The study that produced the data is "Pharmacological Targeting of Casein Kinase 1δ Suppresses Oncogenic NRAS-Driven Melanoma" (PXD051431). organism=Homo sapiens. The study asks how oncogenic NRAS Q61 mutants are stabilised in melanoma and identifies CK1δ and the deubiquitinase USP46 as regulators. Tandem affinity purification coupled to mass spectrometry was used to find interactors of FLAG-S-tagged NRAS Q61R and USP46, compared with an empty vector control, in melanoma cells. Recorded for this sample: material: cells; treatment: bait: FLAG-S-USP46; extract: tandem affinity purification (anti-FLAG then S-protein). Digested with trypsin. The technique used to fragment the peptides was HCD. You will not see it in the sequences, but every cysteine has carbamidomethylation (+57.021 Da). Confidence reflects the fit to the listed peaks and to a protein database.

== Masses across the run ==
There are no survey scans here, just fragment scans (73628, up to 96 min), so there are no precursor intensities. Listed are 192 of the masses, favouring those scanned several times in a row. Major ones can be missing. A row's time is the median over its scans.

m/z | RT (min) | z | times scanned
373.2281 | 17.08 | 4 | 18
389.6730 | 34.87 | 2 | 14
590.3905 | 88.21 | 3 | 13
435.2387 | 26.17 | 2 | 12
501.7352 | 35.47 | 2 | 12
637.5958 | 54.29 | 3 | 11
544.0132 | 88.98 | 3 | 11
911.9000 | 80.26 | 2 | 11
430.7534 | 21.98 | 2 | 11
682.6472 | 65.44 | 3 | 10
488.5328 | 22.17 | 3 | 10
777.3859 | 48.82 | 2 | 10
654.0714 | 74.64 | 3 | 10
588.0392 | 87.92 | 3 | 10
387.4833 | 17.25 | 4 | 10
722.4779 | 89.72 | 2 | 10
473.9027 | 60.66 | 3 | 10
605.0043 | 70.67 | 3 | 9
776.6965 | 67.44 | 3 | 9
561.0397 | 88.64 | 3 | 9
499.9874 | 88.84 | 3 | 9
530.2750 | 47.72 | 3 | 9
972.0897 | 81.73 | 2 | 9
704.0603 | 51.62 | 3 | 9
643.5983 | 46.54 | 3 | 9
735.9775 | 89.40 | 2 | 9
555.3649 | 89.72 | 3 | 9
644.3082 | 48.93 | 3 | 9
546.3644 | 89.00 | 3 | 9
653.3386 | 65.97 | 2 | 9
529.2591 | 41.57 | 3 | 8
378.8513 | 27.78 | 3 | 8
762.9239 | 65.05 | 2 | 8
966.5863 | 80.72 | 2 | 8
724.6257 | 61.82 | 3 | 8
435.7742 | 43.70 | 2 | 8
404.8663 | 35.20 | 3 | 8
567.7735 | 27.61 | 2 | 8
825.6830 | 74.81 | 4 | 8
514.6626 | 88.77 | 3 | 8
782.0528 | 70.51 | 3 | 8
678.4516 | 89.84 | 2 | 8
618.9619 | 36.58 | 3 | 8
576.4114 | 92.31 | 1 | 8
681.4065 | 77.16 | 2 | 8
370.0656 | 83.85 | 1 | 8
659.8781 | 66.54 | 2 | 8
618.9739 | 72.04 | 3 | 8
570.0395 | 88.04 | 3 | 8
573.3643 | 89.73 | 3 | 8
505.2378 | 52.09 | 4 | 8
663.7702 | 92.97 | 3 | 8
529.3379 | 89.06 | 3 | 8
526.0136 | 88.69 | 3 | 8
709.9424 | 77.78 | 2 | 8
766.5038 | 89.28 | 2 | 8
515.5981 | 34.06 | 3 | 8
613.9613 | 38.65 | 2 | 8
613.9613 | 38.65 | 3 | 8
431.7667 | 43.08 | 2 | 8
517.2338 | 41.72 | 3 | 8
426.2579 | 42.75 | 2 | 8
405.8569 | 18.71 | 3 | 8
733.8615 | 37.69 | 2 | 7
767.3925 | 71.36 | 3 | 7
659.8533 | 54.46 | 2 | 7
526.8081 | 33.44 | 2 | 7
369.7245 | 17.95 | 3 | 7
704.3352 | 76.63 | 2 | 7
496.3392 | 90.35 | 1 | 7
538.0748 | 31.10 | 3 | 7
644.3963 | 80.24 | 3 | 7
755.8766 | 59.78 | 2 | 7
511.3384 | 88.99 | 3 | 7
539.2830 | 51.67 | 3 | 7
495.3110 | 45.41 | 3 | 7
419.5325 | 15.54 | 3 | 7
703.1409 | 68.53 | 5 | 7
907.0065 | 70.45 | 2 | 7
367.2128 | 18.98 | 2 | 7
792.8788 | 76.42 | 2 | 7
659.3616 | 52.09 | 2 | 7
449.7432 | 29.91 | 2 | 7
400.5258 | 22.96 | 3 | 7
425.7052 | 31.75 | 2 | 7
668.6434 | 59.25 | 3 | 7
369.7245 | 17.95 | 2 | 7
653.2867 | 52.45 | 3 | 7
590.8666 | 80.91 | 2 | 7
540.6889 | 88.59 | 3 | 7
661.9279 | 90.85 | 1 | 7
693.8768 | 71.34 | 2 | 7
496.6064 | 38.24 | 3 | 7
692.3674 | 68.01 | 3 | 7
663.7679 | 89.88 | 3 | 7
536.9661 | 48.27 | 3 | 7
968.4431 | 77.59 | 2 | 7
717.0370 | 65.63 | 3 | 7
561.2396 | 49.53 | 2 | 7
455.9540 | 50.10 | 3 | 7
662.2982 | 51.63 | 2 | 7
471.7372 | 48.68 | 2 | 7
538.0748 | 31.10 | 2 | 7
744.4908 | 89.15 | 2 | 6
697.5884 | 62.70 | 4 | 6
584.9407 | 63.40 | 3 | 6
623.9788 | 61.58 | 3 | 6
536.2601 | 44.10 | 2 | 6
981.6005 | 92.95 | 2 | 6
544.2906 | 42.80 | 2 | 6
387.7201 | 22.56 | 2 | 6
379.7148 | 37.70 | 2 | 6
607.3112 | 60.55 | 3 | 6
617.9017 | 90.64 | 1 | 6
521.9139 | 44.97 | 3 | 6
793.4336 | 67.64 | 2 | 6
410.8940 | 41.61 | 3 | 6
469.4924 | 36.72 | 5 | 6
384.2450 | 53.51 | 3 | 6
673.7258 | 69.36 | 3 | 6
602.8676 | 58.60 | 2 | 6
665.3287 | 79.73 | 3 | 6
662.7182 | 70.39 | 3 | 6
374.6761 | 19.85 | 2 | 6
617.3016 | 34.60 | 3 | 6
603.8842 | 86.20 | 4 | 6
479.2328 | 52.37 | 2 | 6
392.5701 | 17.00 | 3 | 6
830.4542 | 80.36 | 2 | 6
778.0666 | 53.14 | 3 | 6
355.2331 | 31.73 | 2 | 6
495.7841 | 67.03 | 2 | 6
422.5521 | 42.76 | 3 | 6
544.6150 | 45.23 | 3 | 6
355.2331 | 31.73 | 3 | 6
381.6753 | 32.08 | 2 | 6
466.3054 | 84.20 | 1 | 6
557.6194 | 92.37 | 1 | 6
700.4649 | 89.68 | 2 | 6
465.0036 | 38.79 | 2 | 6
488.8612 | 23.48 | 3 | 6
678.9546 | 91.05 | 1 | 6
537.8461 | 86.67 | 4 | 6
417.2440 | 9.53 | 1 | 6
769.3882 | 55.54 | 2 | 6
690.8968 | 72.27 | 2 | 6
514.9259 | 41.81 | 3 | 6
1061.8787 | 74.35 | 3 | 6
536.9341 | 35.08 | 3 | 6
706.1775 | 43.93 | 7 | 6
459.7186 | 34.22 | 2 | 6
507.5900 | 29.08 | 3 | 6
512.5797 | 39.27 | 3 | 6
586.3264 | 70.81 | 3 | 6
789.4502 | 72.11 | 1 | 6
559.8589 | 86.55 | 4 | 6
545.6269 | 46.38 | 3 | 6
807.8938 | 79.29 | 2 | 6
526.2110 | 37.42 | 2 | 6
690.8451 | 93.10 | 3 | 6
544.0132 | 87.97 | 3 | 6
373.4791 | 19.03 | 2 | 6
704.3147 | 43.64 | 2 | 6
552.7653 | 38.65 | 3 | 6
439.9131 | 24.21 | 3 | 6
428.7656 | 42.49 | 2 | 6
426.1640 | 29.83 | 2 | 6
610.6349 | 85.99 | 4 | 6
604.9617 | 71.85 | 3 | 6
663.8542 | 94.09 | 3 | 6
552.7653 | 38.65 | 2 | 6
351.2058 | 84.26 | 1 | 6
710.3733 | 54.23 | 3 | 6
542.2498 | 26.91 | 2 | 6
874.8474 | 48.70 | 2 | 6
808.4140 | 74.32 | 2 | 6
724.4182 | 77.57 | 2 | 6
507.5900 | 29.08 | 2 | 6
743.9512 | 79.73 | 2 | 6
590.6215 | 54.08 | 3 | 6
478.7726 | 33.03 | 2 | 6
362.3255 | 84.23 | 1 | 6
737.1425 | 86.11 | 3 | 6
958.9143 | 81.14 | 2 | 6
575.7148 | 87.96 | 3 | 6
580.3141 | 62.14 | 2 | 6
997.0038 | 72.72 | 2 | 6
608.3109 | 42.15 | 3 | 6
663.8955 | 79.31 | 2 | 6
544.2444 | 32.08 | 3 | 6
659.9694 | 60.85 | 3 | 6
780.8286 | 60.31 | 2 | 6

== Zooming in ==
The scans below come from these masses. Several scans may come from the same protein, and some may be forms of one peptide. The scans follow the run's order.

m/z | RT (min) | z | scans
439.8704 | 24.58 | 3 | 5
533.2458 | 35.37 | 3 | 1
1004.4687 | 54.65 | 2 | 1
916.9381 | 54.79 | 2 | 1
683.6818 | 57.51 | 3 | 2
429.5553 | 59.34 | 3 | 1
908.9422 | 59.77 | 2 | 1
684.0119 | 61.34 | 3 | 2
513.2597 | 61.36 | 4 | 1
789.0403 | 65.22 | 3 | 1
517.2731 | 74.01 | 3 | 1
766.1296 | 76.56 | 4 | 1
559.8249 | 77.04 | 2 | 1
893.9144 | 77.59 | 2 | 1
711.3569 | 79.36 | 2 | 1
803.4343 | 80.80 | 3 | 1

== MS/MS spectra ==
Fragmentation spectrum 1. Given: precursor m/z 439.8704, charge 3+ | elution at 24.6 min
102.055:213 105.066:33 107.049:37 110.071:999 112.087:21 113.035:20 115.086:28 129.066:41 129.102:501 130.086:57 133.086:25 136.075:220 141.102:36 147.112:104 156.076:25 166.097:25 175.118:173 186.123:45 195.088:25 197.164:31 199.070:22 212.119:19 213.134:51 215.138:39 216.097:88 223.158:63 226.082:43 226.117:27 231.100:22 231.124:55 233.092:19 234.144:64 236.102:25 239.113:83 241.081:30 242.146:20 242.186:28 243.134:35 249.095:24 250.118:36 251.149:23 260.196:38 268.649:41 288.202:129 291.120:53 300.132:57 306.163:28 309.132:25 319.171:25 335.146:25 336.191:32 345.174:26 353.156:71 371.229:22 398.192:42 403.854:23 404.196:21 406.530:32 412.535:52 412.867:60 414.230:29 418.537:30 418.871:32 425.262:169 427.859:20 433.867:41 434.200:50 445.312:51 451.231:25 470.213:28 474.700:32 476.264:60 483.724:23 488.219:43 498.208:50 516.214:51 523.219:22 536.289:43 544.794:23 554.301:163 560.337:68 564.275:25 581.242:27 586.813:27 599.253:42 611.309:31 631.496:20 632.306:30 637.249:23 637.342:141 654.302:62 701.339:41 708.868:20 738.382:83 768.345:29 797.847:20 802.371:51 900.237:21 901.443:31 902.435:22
Peptide matches:
1. HTNYTM[+15.9949]EHIR - near certain
Interpreted peaks:
imm(E): 102.055
imm(H): 110.071
imm(R-NH3): 112.087
imm(Y): 136.075
y1: 175.118
y3++: 213.134
int. TN: 216.097
b2: 239.113
int. HI: 251.149
y4-H2O++: 268.649
y2: 288.202
b5-H2O++: 300.132
b5++: 309.132
b3-H2O: 335.146
b3: 353.156
precursor-CH4SO+++: 418.537
precursor-CH4SO+++ M+1: 418.871
y3: 425.262
precursor-H2O+++: 433.867
precursor-NH3+++: 434.200
b4-H2O: 498.208
b4: 516.214
y4-H2O: 536.289
y4: 554.301
b5-H2O: 599.253
y5-CH4SO: 637.342
y5: 701.339
y6-CH4SO: 738.382
y7-CH4SO: 901.443

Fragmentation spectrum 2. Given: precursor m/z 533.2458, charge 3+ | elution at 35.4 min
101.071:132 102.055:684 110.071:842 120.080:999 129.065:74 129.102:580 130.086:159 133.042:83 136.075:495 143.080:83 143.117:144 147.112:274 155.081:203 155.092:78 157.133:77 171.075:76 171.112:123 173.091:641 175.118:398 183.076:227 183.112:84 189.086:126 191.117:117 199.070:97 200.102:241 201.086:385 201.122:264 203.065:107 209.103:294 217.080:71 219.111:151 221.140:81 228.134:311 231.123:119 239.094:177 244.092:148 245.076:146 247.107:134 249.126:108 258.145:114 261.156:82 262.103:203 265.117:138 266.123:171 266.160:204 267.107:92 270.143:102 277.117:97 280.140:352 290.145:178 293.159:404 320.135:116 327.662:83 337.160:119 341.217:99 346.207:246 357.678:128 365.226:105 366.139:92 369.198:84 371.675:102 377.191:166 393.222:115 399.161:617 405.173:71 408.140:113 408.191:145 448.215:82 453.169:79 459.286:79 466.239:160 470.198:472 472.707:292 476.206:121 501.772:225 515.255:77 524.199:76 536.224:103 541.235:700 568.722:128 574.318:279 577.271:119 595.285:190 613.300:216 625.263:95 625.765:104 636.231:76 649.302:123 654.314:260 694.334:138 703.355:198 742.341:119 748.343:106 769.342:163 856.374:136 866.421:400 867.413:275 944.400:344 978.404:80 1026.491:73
Peptide matches:
1. KHEAFESDLAAHQD - near certain
Interpreted peaks:
imm(Q): 101.071
imm(E): 102.055
imm(H): 110.071
imm(F): 120.080
y2-H2O: 244.092
y2-NH3: 245.076
y2: 262.103
b2: 266.160
int. AAH: 280.140
y6++: 327.662
int. AHQ: 337.160
b6++: 371.675
b3-H2O: 377.191
int. LAAH: 393.222
y3: 399.161
y4-NH3: 453.169
b4: 466.239
y4: 470.198
b8++: 472.707
y5-NH3: 524.199
y5: 541.235
b5-H2O: 595.285
b5: 613.300
y6: 654.314
b6: 742.341
y7: 769.342
y8: 856.374
b8: 944.400

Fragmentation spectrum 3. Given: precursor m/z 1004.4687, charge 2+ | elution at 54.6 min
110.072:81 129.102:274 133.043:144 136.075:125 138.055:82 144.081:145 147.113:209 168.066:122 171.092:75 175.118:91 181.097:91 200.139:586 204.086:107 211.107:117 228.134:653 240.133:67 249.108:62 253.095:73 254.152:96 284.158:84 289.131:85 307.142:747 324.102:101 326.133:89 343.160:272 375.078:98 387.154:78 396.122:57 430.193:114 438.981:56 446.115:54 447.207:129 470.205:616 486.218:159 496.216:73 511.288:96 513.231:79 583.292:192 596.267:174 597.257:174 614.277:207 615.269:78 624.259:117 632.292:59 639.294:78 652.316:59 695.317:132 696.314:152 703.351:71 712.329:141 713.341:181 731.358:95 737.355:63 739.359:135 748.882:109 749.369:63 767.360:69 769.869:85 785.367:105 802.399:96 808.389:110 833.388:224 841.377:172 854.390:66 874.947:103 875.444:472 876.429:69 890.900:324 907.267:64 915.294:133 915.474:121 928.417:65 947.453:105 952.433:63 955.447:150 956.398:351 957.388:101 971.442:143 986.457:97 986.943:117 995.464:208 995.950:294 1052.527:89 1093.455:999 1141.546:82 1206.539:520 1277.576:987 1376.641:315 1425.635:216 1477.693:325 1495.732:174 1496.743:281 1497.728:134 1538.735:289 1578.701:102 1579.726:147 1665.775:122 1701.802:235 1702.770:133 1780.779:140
Peptide matches:
1. NLDSTTVAIHDEEIYCK - near certain
Interpreted peaks:
imm(H): 110.072
y1-H2O: 129.102
imm(C(cam)): 133.043
imm(Y): 136.075
y1: 147.113
a2: 200.139
b2-NH3: 211.107
b2: 228.134
y2-H2O: 289.131
y2: 307.142
int. YC: 324.102
b3-NH3: 326.133
b3: 343.160
b4: 430.193
y3: 470.205
b5-H2O: 513.231
y4: 583.292
b6-H2O: 614.277
b6-NH3: 615.269
b6: 632.292
y10++: 639.294
y5-NH3: 695.317
y5: 712.329
b13++: 713.341
b7: 731.358
y12++: 739.359
b14++: 769.869
b8-NH3: 785.367
b8: 802.399
y14++: 833.388
y6: 841.377
y15++: 890.900
b9: 915.474
y16++: 947.453
y7: 956.398
precursor-H2O++: 995.464
precursor-NH3++: 995.950
b10: 1052.527
y8: 1093.455
y9: 1206.539
y10: 1277.576
y11: 1376.641
b13: 1425.635
y12: 1477.693
b14: 1538.735
y14: 1665.775
b15: 1701.802
y15: 1780.779

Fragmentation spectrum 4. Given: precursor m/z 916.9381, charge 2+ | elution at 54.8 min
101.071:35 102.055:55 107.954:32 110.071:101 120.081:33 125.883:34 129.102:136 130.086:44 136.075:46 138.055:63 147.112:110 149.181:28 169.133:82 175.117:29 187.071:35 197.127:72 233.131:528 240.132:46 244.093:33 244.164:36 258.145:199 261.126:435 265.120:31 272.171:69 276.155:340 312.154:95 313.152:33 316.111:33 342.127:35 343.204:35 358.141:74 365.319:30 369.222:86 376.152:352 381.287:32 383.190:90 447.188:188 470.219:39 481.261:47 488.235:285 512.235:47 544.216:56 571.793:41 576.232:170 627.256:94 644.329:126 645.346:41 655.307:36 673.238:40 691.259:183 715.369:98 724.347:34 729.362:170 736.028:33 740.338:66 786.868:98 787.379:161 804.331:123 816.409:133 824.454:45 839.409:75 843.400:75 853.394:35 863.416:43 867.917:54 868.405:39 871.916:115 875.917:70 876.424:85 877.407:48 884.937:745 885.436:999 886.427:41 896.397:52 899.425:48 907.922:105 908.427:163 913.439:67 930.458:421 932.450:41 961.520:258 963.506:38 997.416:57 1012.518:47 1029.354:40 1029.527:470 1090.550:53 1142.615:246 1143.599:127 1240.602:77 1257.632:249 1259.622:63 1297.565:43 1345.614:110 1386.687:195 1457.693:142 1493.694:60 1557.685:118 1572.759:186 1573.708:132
Peptide matches:
1. M[+15.9949]LDAEDIVNTARPDEK - near certain
Interpreted peaks:
imm(E): 102.055
y1-H2O: 129.102
y1-NH3: 130.086
y1: 147.112
int. DA: 187.071
b2-CH4SO: 197.127
a2: 233.131
y2-H2O: 258.145
b2: 261.126
y2: 276.155
b3-CH4SO: 312.154
int. DAE: 316.111
int. PDE: 342.127
b3-H2O: 358.141
b3: 376.152
b4-CH4SO: 383.190
b4: 447.188
y4-H2O: 470.219
y4: 488.235
b5-CH4SO: 512.235
b5: 576.232
b6-CH4SO: 627.256
y5: 644.329
b6-H2O: 673.238
b6: 691.259
y6: 715.369
y13++: 729.362
b7-CH4SO: 740.338
y14++: 786.868
b7: 804.331
y7: 816.409
b8-CH4SO: 839.409
precursor-CH4SO++: 884.937
precursor-CH4SO++ M+1: 885.436
precursor-H2O++: 907.922
precursor-NH3++: 908.427
y8-NH3: 913.439
y8: 930.458
y9: 1029.527
y10: 1142.615
y11-NH3: 1240.602
y11: 1257.632
y12: 1386.687
y14: 1572.759

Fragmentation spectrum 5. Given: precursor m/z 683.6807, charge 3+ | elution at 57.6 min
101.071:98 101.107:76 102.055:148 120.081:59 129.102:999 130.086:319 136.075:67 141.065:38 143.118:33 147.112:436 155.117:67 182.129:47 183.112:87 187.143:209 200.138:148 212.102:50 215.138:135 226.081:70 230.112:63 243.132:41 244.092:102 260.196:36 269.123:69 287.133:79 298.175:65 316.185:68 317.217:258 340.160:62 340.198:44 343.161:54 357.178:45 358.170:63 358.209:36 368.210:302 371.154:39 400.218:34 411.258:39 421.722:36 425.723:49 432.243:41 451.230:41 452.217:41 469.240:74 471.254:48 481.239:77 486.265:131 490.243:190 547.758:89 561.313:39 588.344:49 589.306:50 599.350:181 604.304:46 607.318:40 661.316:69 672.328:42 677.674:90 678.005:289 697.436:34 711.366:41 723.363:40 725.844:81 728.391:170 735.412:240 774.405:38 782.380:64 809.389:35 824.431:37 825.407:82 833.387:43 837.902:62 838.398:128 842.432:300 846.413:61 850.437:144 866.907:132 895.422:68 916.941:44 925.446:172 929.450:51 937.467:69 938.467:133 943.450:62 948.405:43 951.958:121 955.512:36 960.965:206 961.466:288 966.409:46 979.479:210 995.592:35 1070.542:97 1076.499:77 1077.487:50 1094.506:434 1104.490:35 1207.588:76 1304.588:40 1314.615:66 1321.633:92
Peptide matches:
1. KAGTQIENIDEDFRDGLK - near certain
Interpreted peaks:
imm(Q): 101.071
a1: 101.107
imm(E): 102.055
b3-H2O++: 120.081
y1-H2O: 129.102
y1-NH3: 130.086
y1: 147.112
b2-H2O: 182.129
b2-NH3: 183.112
b2: 200.138
int. TQ-H2O: 212.102
int. EN-H2O: 226.081
int. TQ: 230.112
int. IE: 243.132
int. EN: 244.092
y2: 260.196
int. GTQ-H2O: 269.123
int. GTQ: 287.133
y3: 317.217
b4-H2O: 340.198
int. NID: 343.161
int. IEN: 357.178
int. AGTQ: 358.170
b4: 358.209
y6++: 368.210
int. GTQI: 400.218
b8++: 421.722
y7++: 425.723
y4: 432.243
b5-NH3: 469.240
y8-H2O++: 481.239
b5: 486.265
y8++: 490.243
y9++: 547.758
y5: 588.344
b6: 599.350
y10++: 604.304
y11++: 661.316
precursor-H2O+++: 677.674
precursor-NH3+++: 678.005
b7-NH3: 711.366
y12++: 725.844
b7: 728.391
y6: 735.412
y13++: 782.380
b14++: 809.389
b8-NH3: 825.407
y14-NH3++: 837.902
b8: 842.432
y14++: 846.413
y7: 850.437
b15++: 866.907
b16++: 895.422
y16-NH3++: 916.941
y16++: 925.446
b17-NH3++: 943.450
b17++: 951.958
b9: 955.512
y17++: 960.965
y8-H2O: 961.466
y8: 979.479
b10: 1070.542
y9-H2O: 1076.499
y9-NH3: 1077.487
y9: 1094.506
y10: 1207.588
b12: 1314.615
y11: 1321.633
Likely also present: TLTIVDTGIGM[+15.9949]TK, 2+, precursor 683.37. Ions: b2 215.138, b3 316.185, y4 452.217, y7 723.363, y8 838.398, y9 937.467

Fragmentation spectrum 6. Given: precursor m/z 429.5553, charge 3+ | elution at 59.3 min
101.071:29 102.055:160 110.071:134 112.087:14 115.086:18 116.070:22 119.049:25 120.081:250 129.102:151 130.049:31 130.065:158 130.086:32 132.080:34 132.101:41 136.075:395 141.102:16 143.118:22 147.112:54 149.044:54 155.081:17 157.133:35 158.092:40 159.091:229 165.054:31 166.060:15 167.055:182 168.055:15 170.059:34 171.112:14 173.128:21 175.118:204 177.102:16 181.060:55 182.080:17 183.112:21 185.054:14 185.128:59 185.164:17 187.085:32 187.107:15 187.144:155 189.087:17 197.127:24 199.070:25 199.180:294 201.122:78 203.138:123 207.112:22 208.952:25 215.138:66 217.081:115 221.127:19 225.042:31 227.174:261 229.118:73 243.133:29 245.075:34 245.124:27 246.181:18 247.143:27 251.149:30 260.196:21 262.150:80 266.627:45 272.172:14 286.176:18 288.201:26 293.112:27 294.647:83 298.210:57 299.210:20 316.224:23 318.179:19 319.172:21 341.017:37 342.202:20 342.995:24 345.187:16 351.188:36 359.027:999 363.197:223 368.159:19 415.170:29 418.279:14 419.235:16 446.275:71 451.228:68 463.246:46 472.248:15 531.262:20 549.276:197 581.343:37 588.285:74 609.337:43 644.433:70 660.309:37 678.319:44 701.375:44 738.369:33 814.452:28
Peptide matches:
1. KLGFYEWTSR - near certain
Interpreted peaks:
imm(E): 102.055
imm(R-NH3): 112.087
imm(F): 120.081
imm(Y): 136.075
b3-H2O++: 141.102
y1-NH3: 158.092
imm(W): 159.091
y1: 175.118
y2-NH3: 245.124
y2: 262.150
y4-NH3++: 266.627
b3: 299.210
int. LGF: 318.179
y3-H2O: 345.187
y3: 363.197
int. GFY: 368.159
a4: 418.279
b4: 446.275
y4-H2O: 531.262
y4: 549.276
a5: 581.343
b5: 609.337
y5-H2O: 660.309
y5: 678.319

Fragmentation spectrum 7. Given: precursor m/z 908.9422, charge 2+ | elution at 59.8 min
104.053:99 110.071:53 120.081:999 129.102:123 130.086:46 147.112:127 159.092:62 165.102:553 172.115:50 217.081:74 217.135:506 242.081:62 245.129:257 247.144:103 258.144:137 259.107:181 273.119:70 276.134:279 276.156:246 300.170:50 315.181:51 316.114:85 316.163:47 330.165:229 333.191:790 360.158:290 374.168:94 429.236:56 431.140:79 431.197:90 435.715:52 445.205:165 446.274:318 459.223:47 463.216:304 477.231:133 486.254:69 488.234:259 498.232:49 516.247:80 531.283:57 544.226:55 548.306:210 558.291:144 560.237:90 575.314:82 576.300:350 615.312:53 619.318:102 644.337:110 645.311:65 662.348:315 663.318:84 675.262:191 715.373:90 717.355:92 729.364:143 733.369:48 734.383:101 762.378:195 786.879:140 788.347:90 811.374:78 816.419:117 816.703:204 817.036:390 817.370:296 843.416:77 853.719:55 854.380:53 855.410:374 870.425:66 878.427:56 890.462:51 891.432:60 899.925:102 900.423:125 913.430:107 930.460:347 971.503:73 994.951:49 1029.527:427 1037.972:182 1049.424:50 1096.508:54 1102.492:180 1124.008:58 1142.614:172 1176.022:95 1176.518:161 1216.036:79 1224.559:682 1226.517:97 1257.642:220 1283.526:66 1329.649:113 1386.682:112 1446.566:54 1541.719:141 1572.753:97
Relative to scan 4, the neutral mass is about 15.99 Da lighter. Recurring here: that scan's y8, y9, y10, y11, y12, y13++, y14 and y14++. Moved by the same mass: scan 4's b2 to 245.129, b3 to 360.158, b4 to 431.197, b5 to 560.237, b6 to 675.262.
Peptide matches:
1. MLDAEDIVNTARPDEK - near certain
Interpreted peaks:
imm(M): 104.053
y1-H2O: 129.102
y1-NH3: 130.086
y1: 147.112
a2: 217.135
b2: 245.129
y2-H2O: 258.144
y2: 276.156
int. DAE: 316.114
b3: 360.158
int. DAED: 431.140
b4: 431.197
y4: 488.234
int. RPDE: 498.232
b5: 560.237
y5: 644.337
b6: 675.262
y6: 715.373
y13++: 729.364
y14++: 786.879
b7: 788.347
y7: 816.419
y15++: 843.416
precursor-H2O++: 899.925
precursor-NH3++: 900.423
y8-NH3: 913.430
y8: 930.460
y9: 1029.527
b10: 1102.492
y10: 1142.614
y11: 1257.642
b12: 1329.649
y12: 1386.682
b14: 1541.719
y14: 1572.753

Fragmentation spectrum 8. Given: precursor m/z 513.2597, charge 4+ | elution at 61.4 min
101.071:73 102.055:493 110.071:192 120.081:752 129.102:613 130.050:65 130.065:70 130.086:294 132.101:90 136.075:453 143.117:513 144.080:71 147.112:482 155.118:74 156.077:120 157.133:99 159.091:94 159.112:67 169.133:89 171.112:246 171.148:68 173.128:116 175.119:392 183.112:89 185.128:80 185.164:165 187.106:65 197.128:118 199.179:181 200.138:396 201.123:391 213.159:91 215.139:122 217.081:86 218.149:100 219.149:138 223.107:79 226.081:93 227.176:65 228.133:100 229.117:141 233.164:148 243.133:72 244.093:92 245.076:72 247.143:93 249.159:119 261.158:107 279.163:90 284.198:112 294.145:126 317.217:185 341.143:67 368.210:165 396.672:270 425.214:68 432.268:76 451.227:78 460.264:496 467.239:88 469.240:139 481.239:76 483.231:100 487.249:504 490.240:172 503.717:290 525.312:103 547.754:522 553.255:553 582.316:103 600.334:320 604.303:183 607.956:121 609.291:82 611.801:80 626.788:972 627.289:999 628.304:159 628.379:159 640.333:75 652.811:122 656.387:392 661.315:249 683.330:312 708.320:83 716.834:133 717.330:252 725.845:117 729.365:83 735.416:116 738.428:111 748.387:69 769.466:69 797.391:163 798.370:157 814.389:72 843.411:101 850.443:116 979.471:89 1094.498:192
Relative to scan 5, the neutral mass is about 0.99 Da heavier. Recurring here: scan 5's y7, y8, y8++, y9, y9++, y10++, y11++ and y12++. Shifted by that mass: scan 5's b5 to 487.249, b6 to 600.334, b7 to 729.365, b8 to 843.411.
Peptide matches:
1. KAGTQ[+0.9840]IENIDEDFRDGLK - very likely
Interpreted peaks:
imm(E): 102.055
b3-H2O++: 120.081
y1-H2O: 129.102
y1-NH3: 130.086
y1: 147.112
y3++: 159.112
b2-NH3: 183.112
b2: 200.138
y3: 317.217
y6++: 368.210
b5-H2O: 469.240
y8-H2O++: 481.239
b5: 487.249
y8++: 490.240
y9++: 547.754
b6-H2O: 582.316
b6: 600.334
y10++: 604.303
y11-NH3++: 652.811
y11++: 661.315
y12-H2O++: 716.834
y12-NH3++: 717.330
y12++: 725.845
b7: 729.365
y6: 735.416
b8: 843.411
y7: 850.443
y8: 979.471
y9: 1094.498

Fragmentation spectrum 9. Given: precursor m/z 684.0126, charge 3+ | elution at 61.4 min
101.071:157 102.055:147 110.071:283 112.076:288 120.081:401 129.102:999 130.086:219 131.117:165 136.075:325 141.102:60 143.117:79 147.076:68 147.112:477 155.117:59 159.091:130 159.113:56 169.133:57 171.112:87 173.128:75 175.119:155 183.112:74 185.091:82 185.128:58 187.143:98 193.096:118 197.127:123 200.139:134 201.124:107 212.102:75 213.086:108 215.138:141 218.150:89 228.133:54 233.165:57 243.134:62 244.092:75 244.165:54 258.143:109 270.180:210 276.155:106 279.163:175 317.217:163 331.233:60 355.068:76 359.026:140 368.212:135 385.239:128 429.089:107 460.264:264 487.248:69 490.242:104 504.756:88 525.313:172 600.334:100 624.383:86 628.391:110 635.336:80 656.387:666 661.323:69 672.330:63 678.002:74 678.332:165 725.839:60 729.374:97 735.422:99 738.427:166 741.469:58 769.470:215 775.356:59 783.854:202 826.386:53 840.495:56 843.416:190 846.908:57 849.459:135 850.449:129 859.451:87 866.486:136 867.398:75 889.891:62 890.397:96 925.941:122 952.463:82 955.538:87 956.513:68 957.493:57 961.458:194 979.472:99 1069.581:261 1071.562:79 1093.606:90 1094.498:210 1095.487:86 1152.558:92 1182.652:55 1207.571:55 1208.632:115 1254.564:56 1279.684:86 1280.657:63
The same neutral mass as scan 8, at another charge and at about the same time. Shared peaks include that scan's y6, y6++, y7, y8, y8++, y9, y11++ and y12++.
Peptide matches:
1. KAGTQ[+0.9840]IENIDEDFRDGLK - very likely
Interpreted peaks:
imm(E): 102.055
b3-H2O++: 120.081
y1-H2O: 129.102
y1-NH3: 130.086
y1: 147.112
y3++: 159.113
b2-NH3: 183.112
b2: 200.139
y3: 317.217
y6++: 368.212
b5: 487.248
y8++: 490.242
b6: 600.334
y11++: 661.323
precursor-H2O+++: 678.002
precursor-NH3+++: 678.332
y12++: 725.839
b7: 729.374
y6: 735.422
b8-NH3: 826.386
b8: 843.416
y14++: 846.908
y7: 850.449
b15++: 867.398
y16++: 925.941
b17++: 952.463
b9: 956.513
y17++: 961.458
y8: 979.472
y9: 1094.498

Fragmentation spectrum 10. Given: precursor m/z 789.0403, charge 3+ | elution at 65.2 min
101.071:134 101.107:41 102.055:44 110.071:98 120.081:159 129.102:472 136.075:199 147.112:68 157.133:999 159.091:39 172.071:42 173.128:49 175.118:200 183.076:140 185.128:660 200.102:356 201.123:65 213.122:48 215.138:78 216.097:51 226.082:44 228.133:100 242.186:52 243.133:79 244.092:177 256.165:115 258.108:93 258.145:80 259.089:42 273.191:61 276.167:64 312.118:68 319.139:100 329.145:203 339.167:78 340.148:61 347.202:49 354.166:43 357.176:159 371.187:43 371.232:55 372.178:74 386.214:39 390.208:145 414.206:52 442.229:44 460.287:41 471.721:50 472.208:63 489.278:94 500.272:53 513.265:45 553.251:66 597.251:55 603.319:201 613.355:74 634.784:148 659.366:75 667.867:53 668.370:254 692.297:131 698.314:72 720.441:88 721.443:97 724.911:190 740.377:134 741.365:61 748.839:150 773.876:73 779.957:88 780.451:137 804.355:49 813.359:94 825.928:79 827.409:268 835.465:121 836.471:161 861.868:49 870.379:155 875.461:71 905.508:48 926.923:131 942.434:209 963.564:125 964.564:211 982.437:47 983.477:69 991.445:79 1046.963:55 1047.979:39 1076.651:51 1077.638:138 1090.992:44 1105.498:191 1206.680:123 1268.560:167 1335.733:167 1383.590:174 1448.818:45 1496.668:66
Peptide matches:
1. AIAQELNELDYYDSHNVNTR - near certain
Interpreted peaks:
imm(Q): 101.071
imm(E): 102.055
imm(H): 110.071
imm(Y): 136.075
a2: 157.133
y1: 175.118
b2: 185.128
int. AQ: 200.102
int. EL-CO: 215.138
int. NT: 216.097
int. NE-H2O: 226.082
int. LN: 228.133
int. EL: 243.133
int. NE: 244.092
b3: 256.165
int. QE: 258.108
y2: 276.167
int. AQE: 329.145
int. ELN-H2O: 339.167
int. ELN: 357.176
y3: 390.208
y7++: 414.206
int. IAQE: 442.229
y8++: 471.721
y4: 489.278
b5: 513.265
y9++: 553.251
y5: 603.319
y10++: 634.784
y11++: 692.297
y6: 740.377
y12++: 748.839
y13-H2O++: 804.355
y13++: 813.359
y7: 827.409
y14-NH3++: 861.868
y14++: 870.379
y15++: 926.923
y8: 942.434
y16-H2O++: 982.437
y16++: 991.445
y17-NH3++: 1046.963
y18++: 1090.992
y9: 1105.498
y10: 1268.560
y11: 1383.590
y12: 1496.668

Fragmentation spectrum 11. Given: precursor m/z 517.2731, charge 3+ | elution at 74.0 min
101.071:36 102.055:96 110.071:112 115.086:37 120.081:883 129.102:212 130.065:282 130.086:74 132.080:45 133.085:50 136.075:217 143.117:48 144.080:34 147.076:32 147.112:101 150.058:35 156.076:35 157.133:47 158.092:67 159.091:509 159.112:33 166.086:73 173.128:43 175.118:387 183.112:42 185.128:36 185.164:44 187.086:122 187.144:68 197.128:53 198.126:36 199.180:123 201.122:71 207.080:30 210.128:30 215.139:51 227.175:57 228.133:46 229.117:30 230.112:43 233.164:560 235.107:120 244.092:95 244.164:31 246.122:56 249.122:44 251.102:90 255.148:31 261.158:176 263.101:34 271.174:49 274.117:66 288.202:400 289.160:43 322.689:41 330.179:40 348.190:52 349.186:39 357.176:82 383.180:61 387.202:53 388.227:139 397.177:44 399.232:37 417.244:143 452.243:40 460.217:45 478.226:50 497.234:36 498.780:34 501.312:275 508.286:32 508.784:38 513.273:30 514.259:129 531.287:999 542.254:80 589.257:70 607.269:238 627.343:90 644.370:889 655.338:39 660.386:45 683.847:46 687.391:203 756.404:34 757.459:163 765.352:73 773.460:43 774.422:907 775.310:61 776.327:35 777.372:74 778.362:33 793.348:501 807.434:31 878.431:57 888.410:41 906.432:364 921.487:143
Peptide matches:
1. KGYEEWLLNEIR - near certain
Interpreted peaks:
imm(E): 102.055
imm(Y): 136.075
y1-NH3: 158.092
imm(W): 159.091
y1: 175.118
int. LL-CO: 199.180
int. LL: 227.175
int. LN: 228.133
int. NE: 244.092
y2-NH3: 271.174
y2: 288.202
y5++: 322.689
b3: 349.186
int. LNE: 357.176
b6++: 397.177
y3-H2O: 399.232
y3: 417.244
b4-H2O: 460.217
b4: 478.226
y4-H2O: 513.273
y4-NH3: 514.259
y4: 531.287
b5-H2O: 589.257
b5: 607.269
y5-NH3: 627.343
y5: 644.370
y6: 757.459
a6: 765.352
b6-NH3: 776.327
b6: 793.348
a7: 878.431
b7: 906.432

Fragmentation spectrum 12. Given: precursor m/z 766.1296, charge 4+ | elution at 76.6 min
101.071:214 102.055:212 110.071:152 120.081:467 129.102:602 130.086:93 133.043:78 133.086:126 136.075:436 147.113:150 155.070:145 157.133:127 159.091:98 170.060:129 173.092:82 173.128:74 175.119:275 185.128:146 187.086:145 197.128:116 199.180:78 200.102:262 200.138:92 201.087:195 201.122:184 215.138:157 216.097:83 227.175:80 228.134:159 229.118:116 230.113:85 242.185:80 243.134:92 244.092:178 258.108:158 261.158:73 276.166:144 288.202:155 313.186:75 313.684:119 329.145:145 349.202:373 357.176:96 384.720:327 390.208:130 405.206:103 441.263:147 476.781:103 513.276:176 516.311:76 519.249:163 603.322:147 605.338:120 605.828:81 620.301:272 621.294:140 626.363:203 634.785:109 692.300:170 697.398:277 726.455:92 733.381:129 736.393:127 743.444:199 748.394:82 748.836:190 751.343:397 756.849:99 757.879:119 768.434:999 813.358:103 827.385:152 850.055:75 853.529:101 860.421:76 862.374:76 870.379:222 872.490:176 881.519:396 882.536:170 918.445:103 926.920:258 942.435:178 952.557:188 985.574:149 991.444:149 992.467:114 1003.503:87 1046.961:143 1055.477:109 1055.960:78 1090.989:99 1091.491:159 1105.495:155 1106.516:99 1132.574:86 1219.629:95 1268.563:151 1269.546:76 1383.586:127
Against scan 10, the neutral mass is about 696.39 Da heavier. The peaks in common include scan 10's y11, y11++, y12++, y13++, y14++, y15++, y16++ and y18++. Shifted by that mass: scan 10's b2 to 881.519 (b8 here), b3 to 952.557 (b9 here).
Peptide matches:
1. RVEQIAAIAQELNELDYYDSHNVNTR - near certain
Interpreted peaks:
imm(Q): 101.071
imm(E): 102.055
imm(H): 110.071
b2-NH3++: 120.081
imm(Y): 136.075
int. IA-CO: 157.133
y1: 175.119
int. IA: 185.128
int. AQ: 200.102
int. LN-CO: 200.138
int. VE-CO: 201.122
int. EL-CO: 215.138
int. NT: 216.097
int. LN: 228.134
int. VE: 229.118
int. EQ-CO: 230.113
int. EL: 243.134
int. NE: 244.092
int. EQ: 258.108
y2: 276.166
int. QIA: 313.186
b5++: 313.684
int. AQE: 329.145
b6++: 349.202
int. VEQ: 357.176
b7++: 384.720
y3: 390.208
y7-H2O++: 405.206
b8++: 441.263
b9++: 476.781
b4: 513.276
y5: 603.322
b11++: 605.338
b5: 626.363
y10++: 634.785
y11++: 692.300
b6: 697.398
y12++: 748.836
b7: 768.434
y13++: 813.358
a8: 853.529
y14++: 870.379
b8: 881.519
y15++: 926.920
y8: 942.435
b9: 952.557
y16++: 991.444
y17-NH3++: 1046.961
y17++: 1055.477
y18++: 1090.989
y18++ M+1: 1091.491
y9: 1105.495
y10: 1268.563
y11: 1383.586

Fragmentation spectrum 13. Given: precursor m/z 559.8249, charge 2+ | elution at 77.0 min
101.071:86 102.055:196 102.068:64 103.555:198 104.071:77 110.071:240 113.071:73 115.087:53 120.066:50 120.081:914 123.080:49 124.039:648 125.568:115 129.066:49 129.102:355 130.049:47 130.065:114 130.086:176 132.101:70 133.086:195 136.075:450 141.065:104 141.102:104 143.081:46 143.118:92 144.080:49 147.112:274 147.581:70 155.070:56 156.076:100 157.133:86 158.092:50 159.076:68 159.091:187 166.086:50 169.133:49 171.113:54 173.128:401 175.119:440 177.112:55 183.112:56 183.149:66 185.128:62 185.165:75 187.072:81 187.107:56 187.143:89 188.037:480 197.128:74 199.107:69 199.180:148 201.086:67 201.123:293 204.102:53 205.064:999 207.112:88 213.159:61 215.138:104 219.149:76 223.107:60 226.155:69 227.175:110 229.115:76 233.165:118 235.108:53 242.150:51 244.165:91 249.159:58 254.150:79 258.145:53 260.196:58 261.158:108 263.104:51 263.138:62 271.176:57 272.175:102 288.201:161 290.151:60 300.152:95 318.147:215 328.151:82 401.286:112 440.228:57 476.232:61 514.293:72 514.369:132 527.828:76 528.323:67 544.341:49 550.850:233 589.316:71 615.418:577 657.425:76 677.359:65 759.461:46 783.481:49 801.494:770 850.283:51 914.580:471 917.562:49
Peptide matches:
1. GM[+15.9949]IWTIILR - near certain
Interpreted peaks:
b2-CH4SO: 141.065
y1-NH3: 158.092
imm(W): 159.091
y1: 175.119
b2: 205.064
b3-CH4SO: 254.150
y2-NH3: 271.176
y2: 288.201
a3: 290.151
b3: 318.147
y3: 401.286
b4-CH4SO: 440.228
y4: 514.369
y5: 615.418
y6-H2O: 783.481
y6: 801.494
y7: 914.580

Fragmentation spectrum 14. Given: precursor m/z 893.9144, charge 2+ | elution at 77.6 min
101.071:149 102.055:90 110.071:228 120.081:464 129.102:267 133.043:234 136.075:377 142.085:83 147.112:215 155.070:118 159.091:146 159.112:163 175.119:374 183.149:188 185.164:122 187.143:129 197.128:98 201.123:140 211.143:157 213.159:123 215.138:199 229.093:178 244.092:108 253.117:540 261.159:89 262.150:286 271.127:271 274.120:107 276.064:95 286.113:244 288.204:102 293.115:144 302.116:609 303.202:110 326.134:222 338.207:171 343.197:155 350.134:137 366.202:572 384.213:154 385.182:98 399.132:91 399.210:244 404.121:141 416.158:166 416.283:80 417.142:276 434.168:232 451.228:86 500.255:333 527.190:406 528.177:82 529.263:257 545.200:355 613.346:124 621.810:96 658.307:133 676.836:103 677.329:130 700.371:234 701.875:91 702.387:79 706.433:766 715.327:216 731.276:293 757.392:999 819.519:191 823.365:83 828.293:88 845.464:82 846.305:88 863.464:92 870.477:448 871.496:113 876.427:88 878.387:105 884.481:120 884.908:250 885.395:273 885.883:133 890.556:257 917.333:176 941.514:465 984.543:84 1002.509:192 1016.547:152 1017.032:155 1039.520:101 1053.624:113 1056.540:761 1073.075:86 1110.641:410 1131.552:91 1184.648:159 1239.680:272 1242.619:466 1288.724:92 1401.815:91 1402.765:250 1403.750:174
Peptide matches:
1. [+27.9949]-ICDQWDALGSLTHSR - very likely
Interpreted peaks:
imm(Q): 101.071
imm(H): 110.071
imm(C(cam)): 133.043
b1: 142.085
imm(W): 159.091
y1: 175.119
int. LT-CO: 187.143
int. LT-H2O: 197.128
int. SL: 201.123
int. LT: 215.138
int. DQ: 244.092
y2: 262.150
a2: 274.120
int. CD: 276.064
b2: 302.116
b3-H2O: 399.132
y3: 399.210
int. CDQ: 404.121
b3: 417.142
y4: 500.255
b4-H2O: 527.190
b4-NH3: 528.177
b4: 545.200
y5: 613.346
y11++: 621.810
y12-H2O++: 676.836
y12-NH3++: 677.329
y6: 700.371
b5: 731.276
y7: 757.392
y14++: 823.365
b6-H2O: 828.293
b6: 846.305
y8: 870.477
precursor-H2O++: 884.908
precursor-NH3++: 885.395
b7: 917.333
y9: 941.514
y10-NH3: 1039.520
y10: 1056.540
y11: 1242.619

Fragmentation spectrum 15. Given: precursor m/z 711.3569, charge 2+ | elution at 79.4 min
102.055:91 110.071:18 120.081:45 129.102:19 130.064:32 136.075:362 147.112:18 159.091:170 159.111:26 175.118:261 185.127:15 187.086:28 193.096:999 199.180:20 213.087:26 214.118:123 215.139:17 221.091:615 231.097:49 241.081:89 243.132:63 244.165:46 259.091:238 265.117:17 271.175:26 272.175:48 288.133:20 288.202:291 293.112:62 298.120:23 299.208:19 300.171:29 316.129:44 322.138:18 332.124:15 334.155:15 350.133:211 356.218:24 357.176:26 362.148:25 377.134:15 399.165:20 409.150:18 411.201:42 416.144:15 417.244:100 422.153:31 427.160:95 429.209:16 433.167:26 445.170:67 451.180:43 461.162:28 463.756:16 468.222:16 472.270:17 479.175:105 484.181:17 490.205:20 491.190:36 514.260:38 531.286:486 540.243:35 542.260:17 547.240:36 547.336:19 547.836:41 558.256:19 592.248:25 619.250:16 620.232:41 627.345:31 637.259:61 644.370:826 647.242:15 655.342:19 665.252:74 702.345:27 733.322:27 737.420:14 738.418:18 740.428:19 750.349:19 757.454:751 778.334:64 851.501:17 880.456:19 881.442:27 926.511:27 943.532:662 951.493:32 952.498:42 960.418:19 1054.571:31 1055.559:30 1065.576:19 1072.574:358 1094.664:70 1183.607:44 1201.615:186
Compared with scan 11, the neutral mass is about 128.10 Da lighter. The peaks in common include that scan's y1, y2, y3, y4, y5 and y6. Moved by the same mass: that scan's b3 to 221.091 (b2 here), b4 to 350.133 (b3 here), b5 to 479.175 (b4 here), b6 to 665.252 (b5 here), b7 to 778.334 (b6 here).
Peptide matches:
1. GYEEWLLNEIR - near certain
Interpreted peaks:
imm(E): 102.055
imm(Y): 136.075
imm(W): 159.091
y1: 175.118
a2: 193.096
int. EI-CO: 215.139
b2: 221.091
int. EE-CO: 231.097
int. EE-H2O: 241.081
int. EI: 243.132
int. EE: 259.091
int. YE-CO: 265.117
y2-NH3: 271.175
int. WL-CO: 272.175
int. EW-CO: 288.133
y2: 288.202
int. YE: 293.112
int. EW-H2O: 298.120
int. WL: 300.171
int. EW: 316.129
a3: 322.138
b3-H2O: 332.124
b3: 350.133
int. LNE: 357.176
int. EWL-H2O: 411.201
y3: 417.244
int. YEE: 422.153
int. EEW-H2O: 427.160
int. EWL: 429.209
int. EEW: 445.170
a4: 451.180
b4-H2O: 461.162
y7-NH3++: 463.756
y7++: 472.270
b4: 479.175
y4-NH3: 514.260
y4: 531.286
int. EEWL: 558.256
y5-NH3: 627.345
a5: 637.259
y5: 644.370
b5-H2O: 647.242
b5: 665.252
precursor-H2O++: 702.345
y6-NH3: 740.428
y6: 757.454
b6: 778.334
y7-NH3: 926.511
y7: 943.532
y8-H2O: 1054.571
y8: 1072.574
y9-H2O: 1183.607
y9: 1201.615

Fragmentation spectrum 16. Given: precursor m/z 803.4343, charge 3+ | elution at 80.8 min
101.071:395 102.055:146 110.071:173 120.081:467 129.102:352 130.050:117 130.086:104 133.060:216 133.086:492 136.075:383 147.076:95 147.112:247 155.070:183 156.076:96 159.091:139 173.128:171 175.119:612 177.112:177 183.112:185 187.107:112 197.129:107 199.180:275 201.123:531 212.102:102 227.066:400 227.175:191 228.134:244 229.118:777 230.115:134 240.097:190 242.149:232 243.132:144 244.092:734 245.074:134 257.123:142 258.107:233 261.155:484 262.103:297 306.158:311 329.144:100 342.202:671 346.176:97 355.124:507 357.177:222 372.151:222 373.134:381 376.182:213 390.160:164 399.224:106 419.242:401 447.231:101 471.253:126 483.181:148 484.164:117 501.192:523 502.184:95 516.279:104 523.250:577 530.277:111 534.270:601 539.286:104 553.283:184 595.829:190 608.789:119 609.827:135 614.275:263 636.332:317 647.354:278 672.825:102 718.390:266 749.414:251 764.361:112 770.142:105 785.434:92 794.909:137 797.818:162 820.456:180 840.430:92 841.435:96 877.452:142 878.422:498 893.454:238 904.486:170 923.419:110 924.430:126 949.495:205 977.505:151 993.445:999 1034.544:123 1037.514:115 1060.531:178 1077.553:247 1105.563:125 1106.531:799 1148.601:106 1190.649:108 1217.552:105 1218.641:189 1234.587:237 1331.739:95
Peptide matches:
1. LDLLEQQHQLIQEALIFDNK - near certain
Interpreted peaks:
imm(Q): 101.071
imm(E): 102.055
imm(H): 110.071
imm(F): 120.081
y1-H2O: 129.102
y1-NH3: 130.086
y1: 147.112
a2: 201.123
b2: 229.118
y2: 261.155
int. QEA: 329.144
b3: 342.202
y3: 376.182
y4: 523.250
y9-H2O++: 530.277
y9++: 539.286
b9++: 553.283
y10++: 595.829
b10++: 609.827
y5: 636.332
y6: 749.414
b13++: 794.909
y7: 820.456
y8: 949.495
b8: 977.505
y9-NH3: 1060.531
y9: 1077.553
b9: 1105.563
y10: 1190.649
b10: 1218.641
b11: 1331.739

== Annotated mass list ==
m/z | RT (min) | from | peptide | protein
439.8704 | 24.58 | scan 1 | HTNYTM[+15.9949]EHIR | ACTN4 (or a close relative)
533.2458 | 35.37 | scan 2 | KHEAFESDLAAHQD | ACTN4 (or a close relative)
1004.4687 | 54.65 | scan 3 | NLDSTTVAIHDEEIYCK | CSRP2
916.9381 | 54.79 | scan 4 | M[+15.9949]LDAEDIVNTARPDEK | ACTN4
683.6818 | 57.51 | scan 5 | KAGTQIENIDEDFRDGLK | ACTN4
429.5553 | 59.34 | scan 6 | KLGFYEWTSR | GLA
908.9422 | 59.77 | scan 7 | MLDAEDIVNTARPDEK | ACTN4
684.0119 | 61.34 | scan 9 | KAGTQ[+0.9840]IENIDEDFRDGLK | ACTN4
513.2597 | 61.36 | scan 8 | KAGTQ[+0.9840]IENIDEDFRDGLK | ACTN4
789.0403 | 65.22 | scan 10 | AIAQELNELDYYDSHNVNTR | ACTN4
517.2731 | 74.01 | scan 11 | KGYEEWLLNEIR | ACTN4 (or a close relative)
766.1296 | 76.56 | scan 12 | RVEQIAAIAQELNELDYYDSHNVNTR | ACTN4
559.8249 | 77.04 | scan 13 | GM[+15.9949]IWTIILR | ACTN4 (or a close relative)
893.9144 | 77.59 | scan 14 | [+27.9949]-ICDQWDALGSLTHSR | ACTN4
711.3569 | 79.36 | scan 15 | GYEEWLLNEIR | ACTN4 (or a close relative)
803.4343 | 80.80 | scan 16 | LDLLEQQHQLIQEALIFDNK | ACTN4

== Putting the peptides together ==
- Scans 1, 2, 4, 5, 7, 8, 9, 10, 11, 12, 13, 14, 15 and 16: 11 peptides of Alpha-actinin-4 (ACTN4, O43707). These scans cover residues 66-83, 144-152, 240-255, 395-406, 455-494, 498-512 and 704-733 of its 911 residues. 5 of the peptides could also come from a close relative.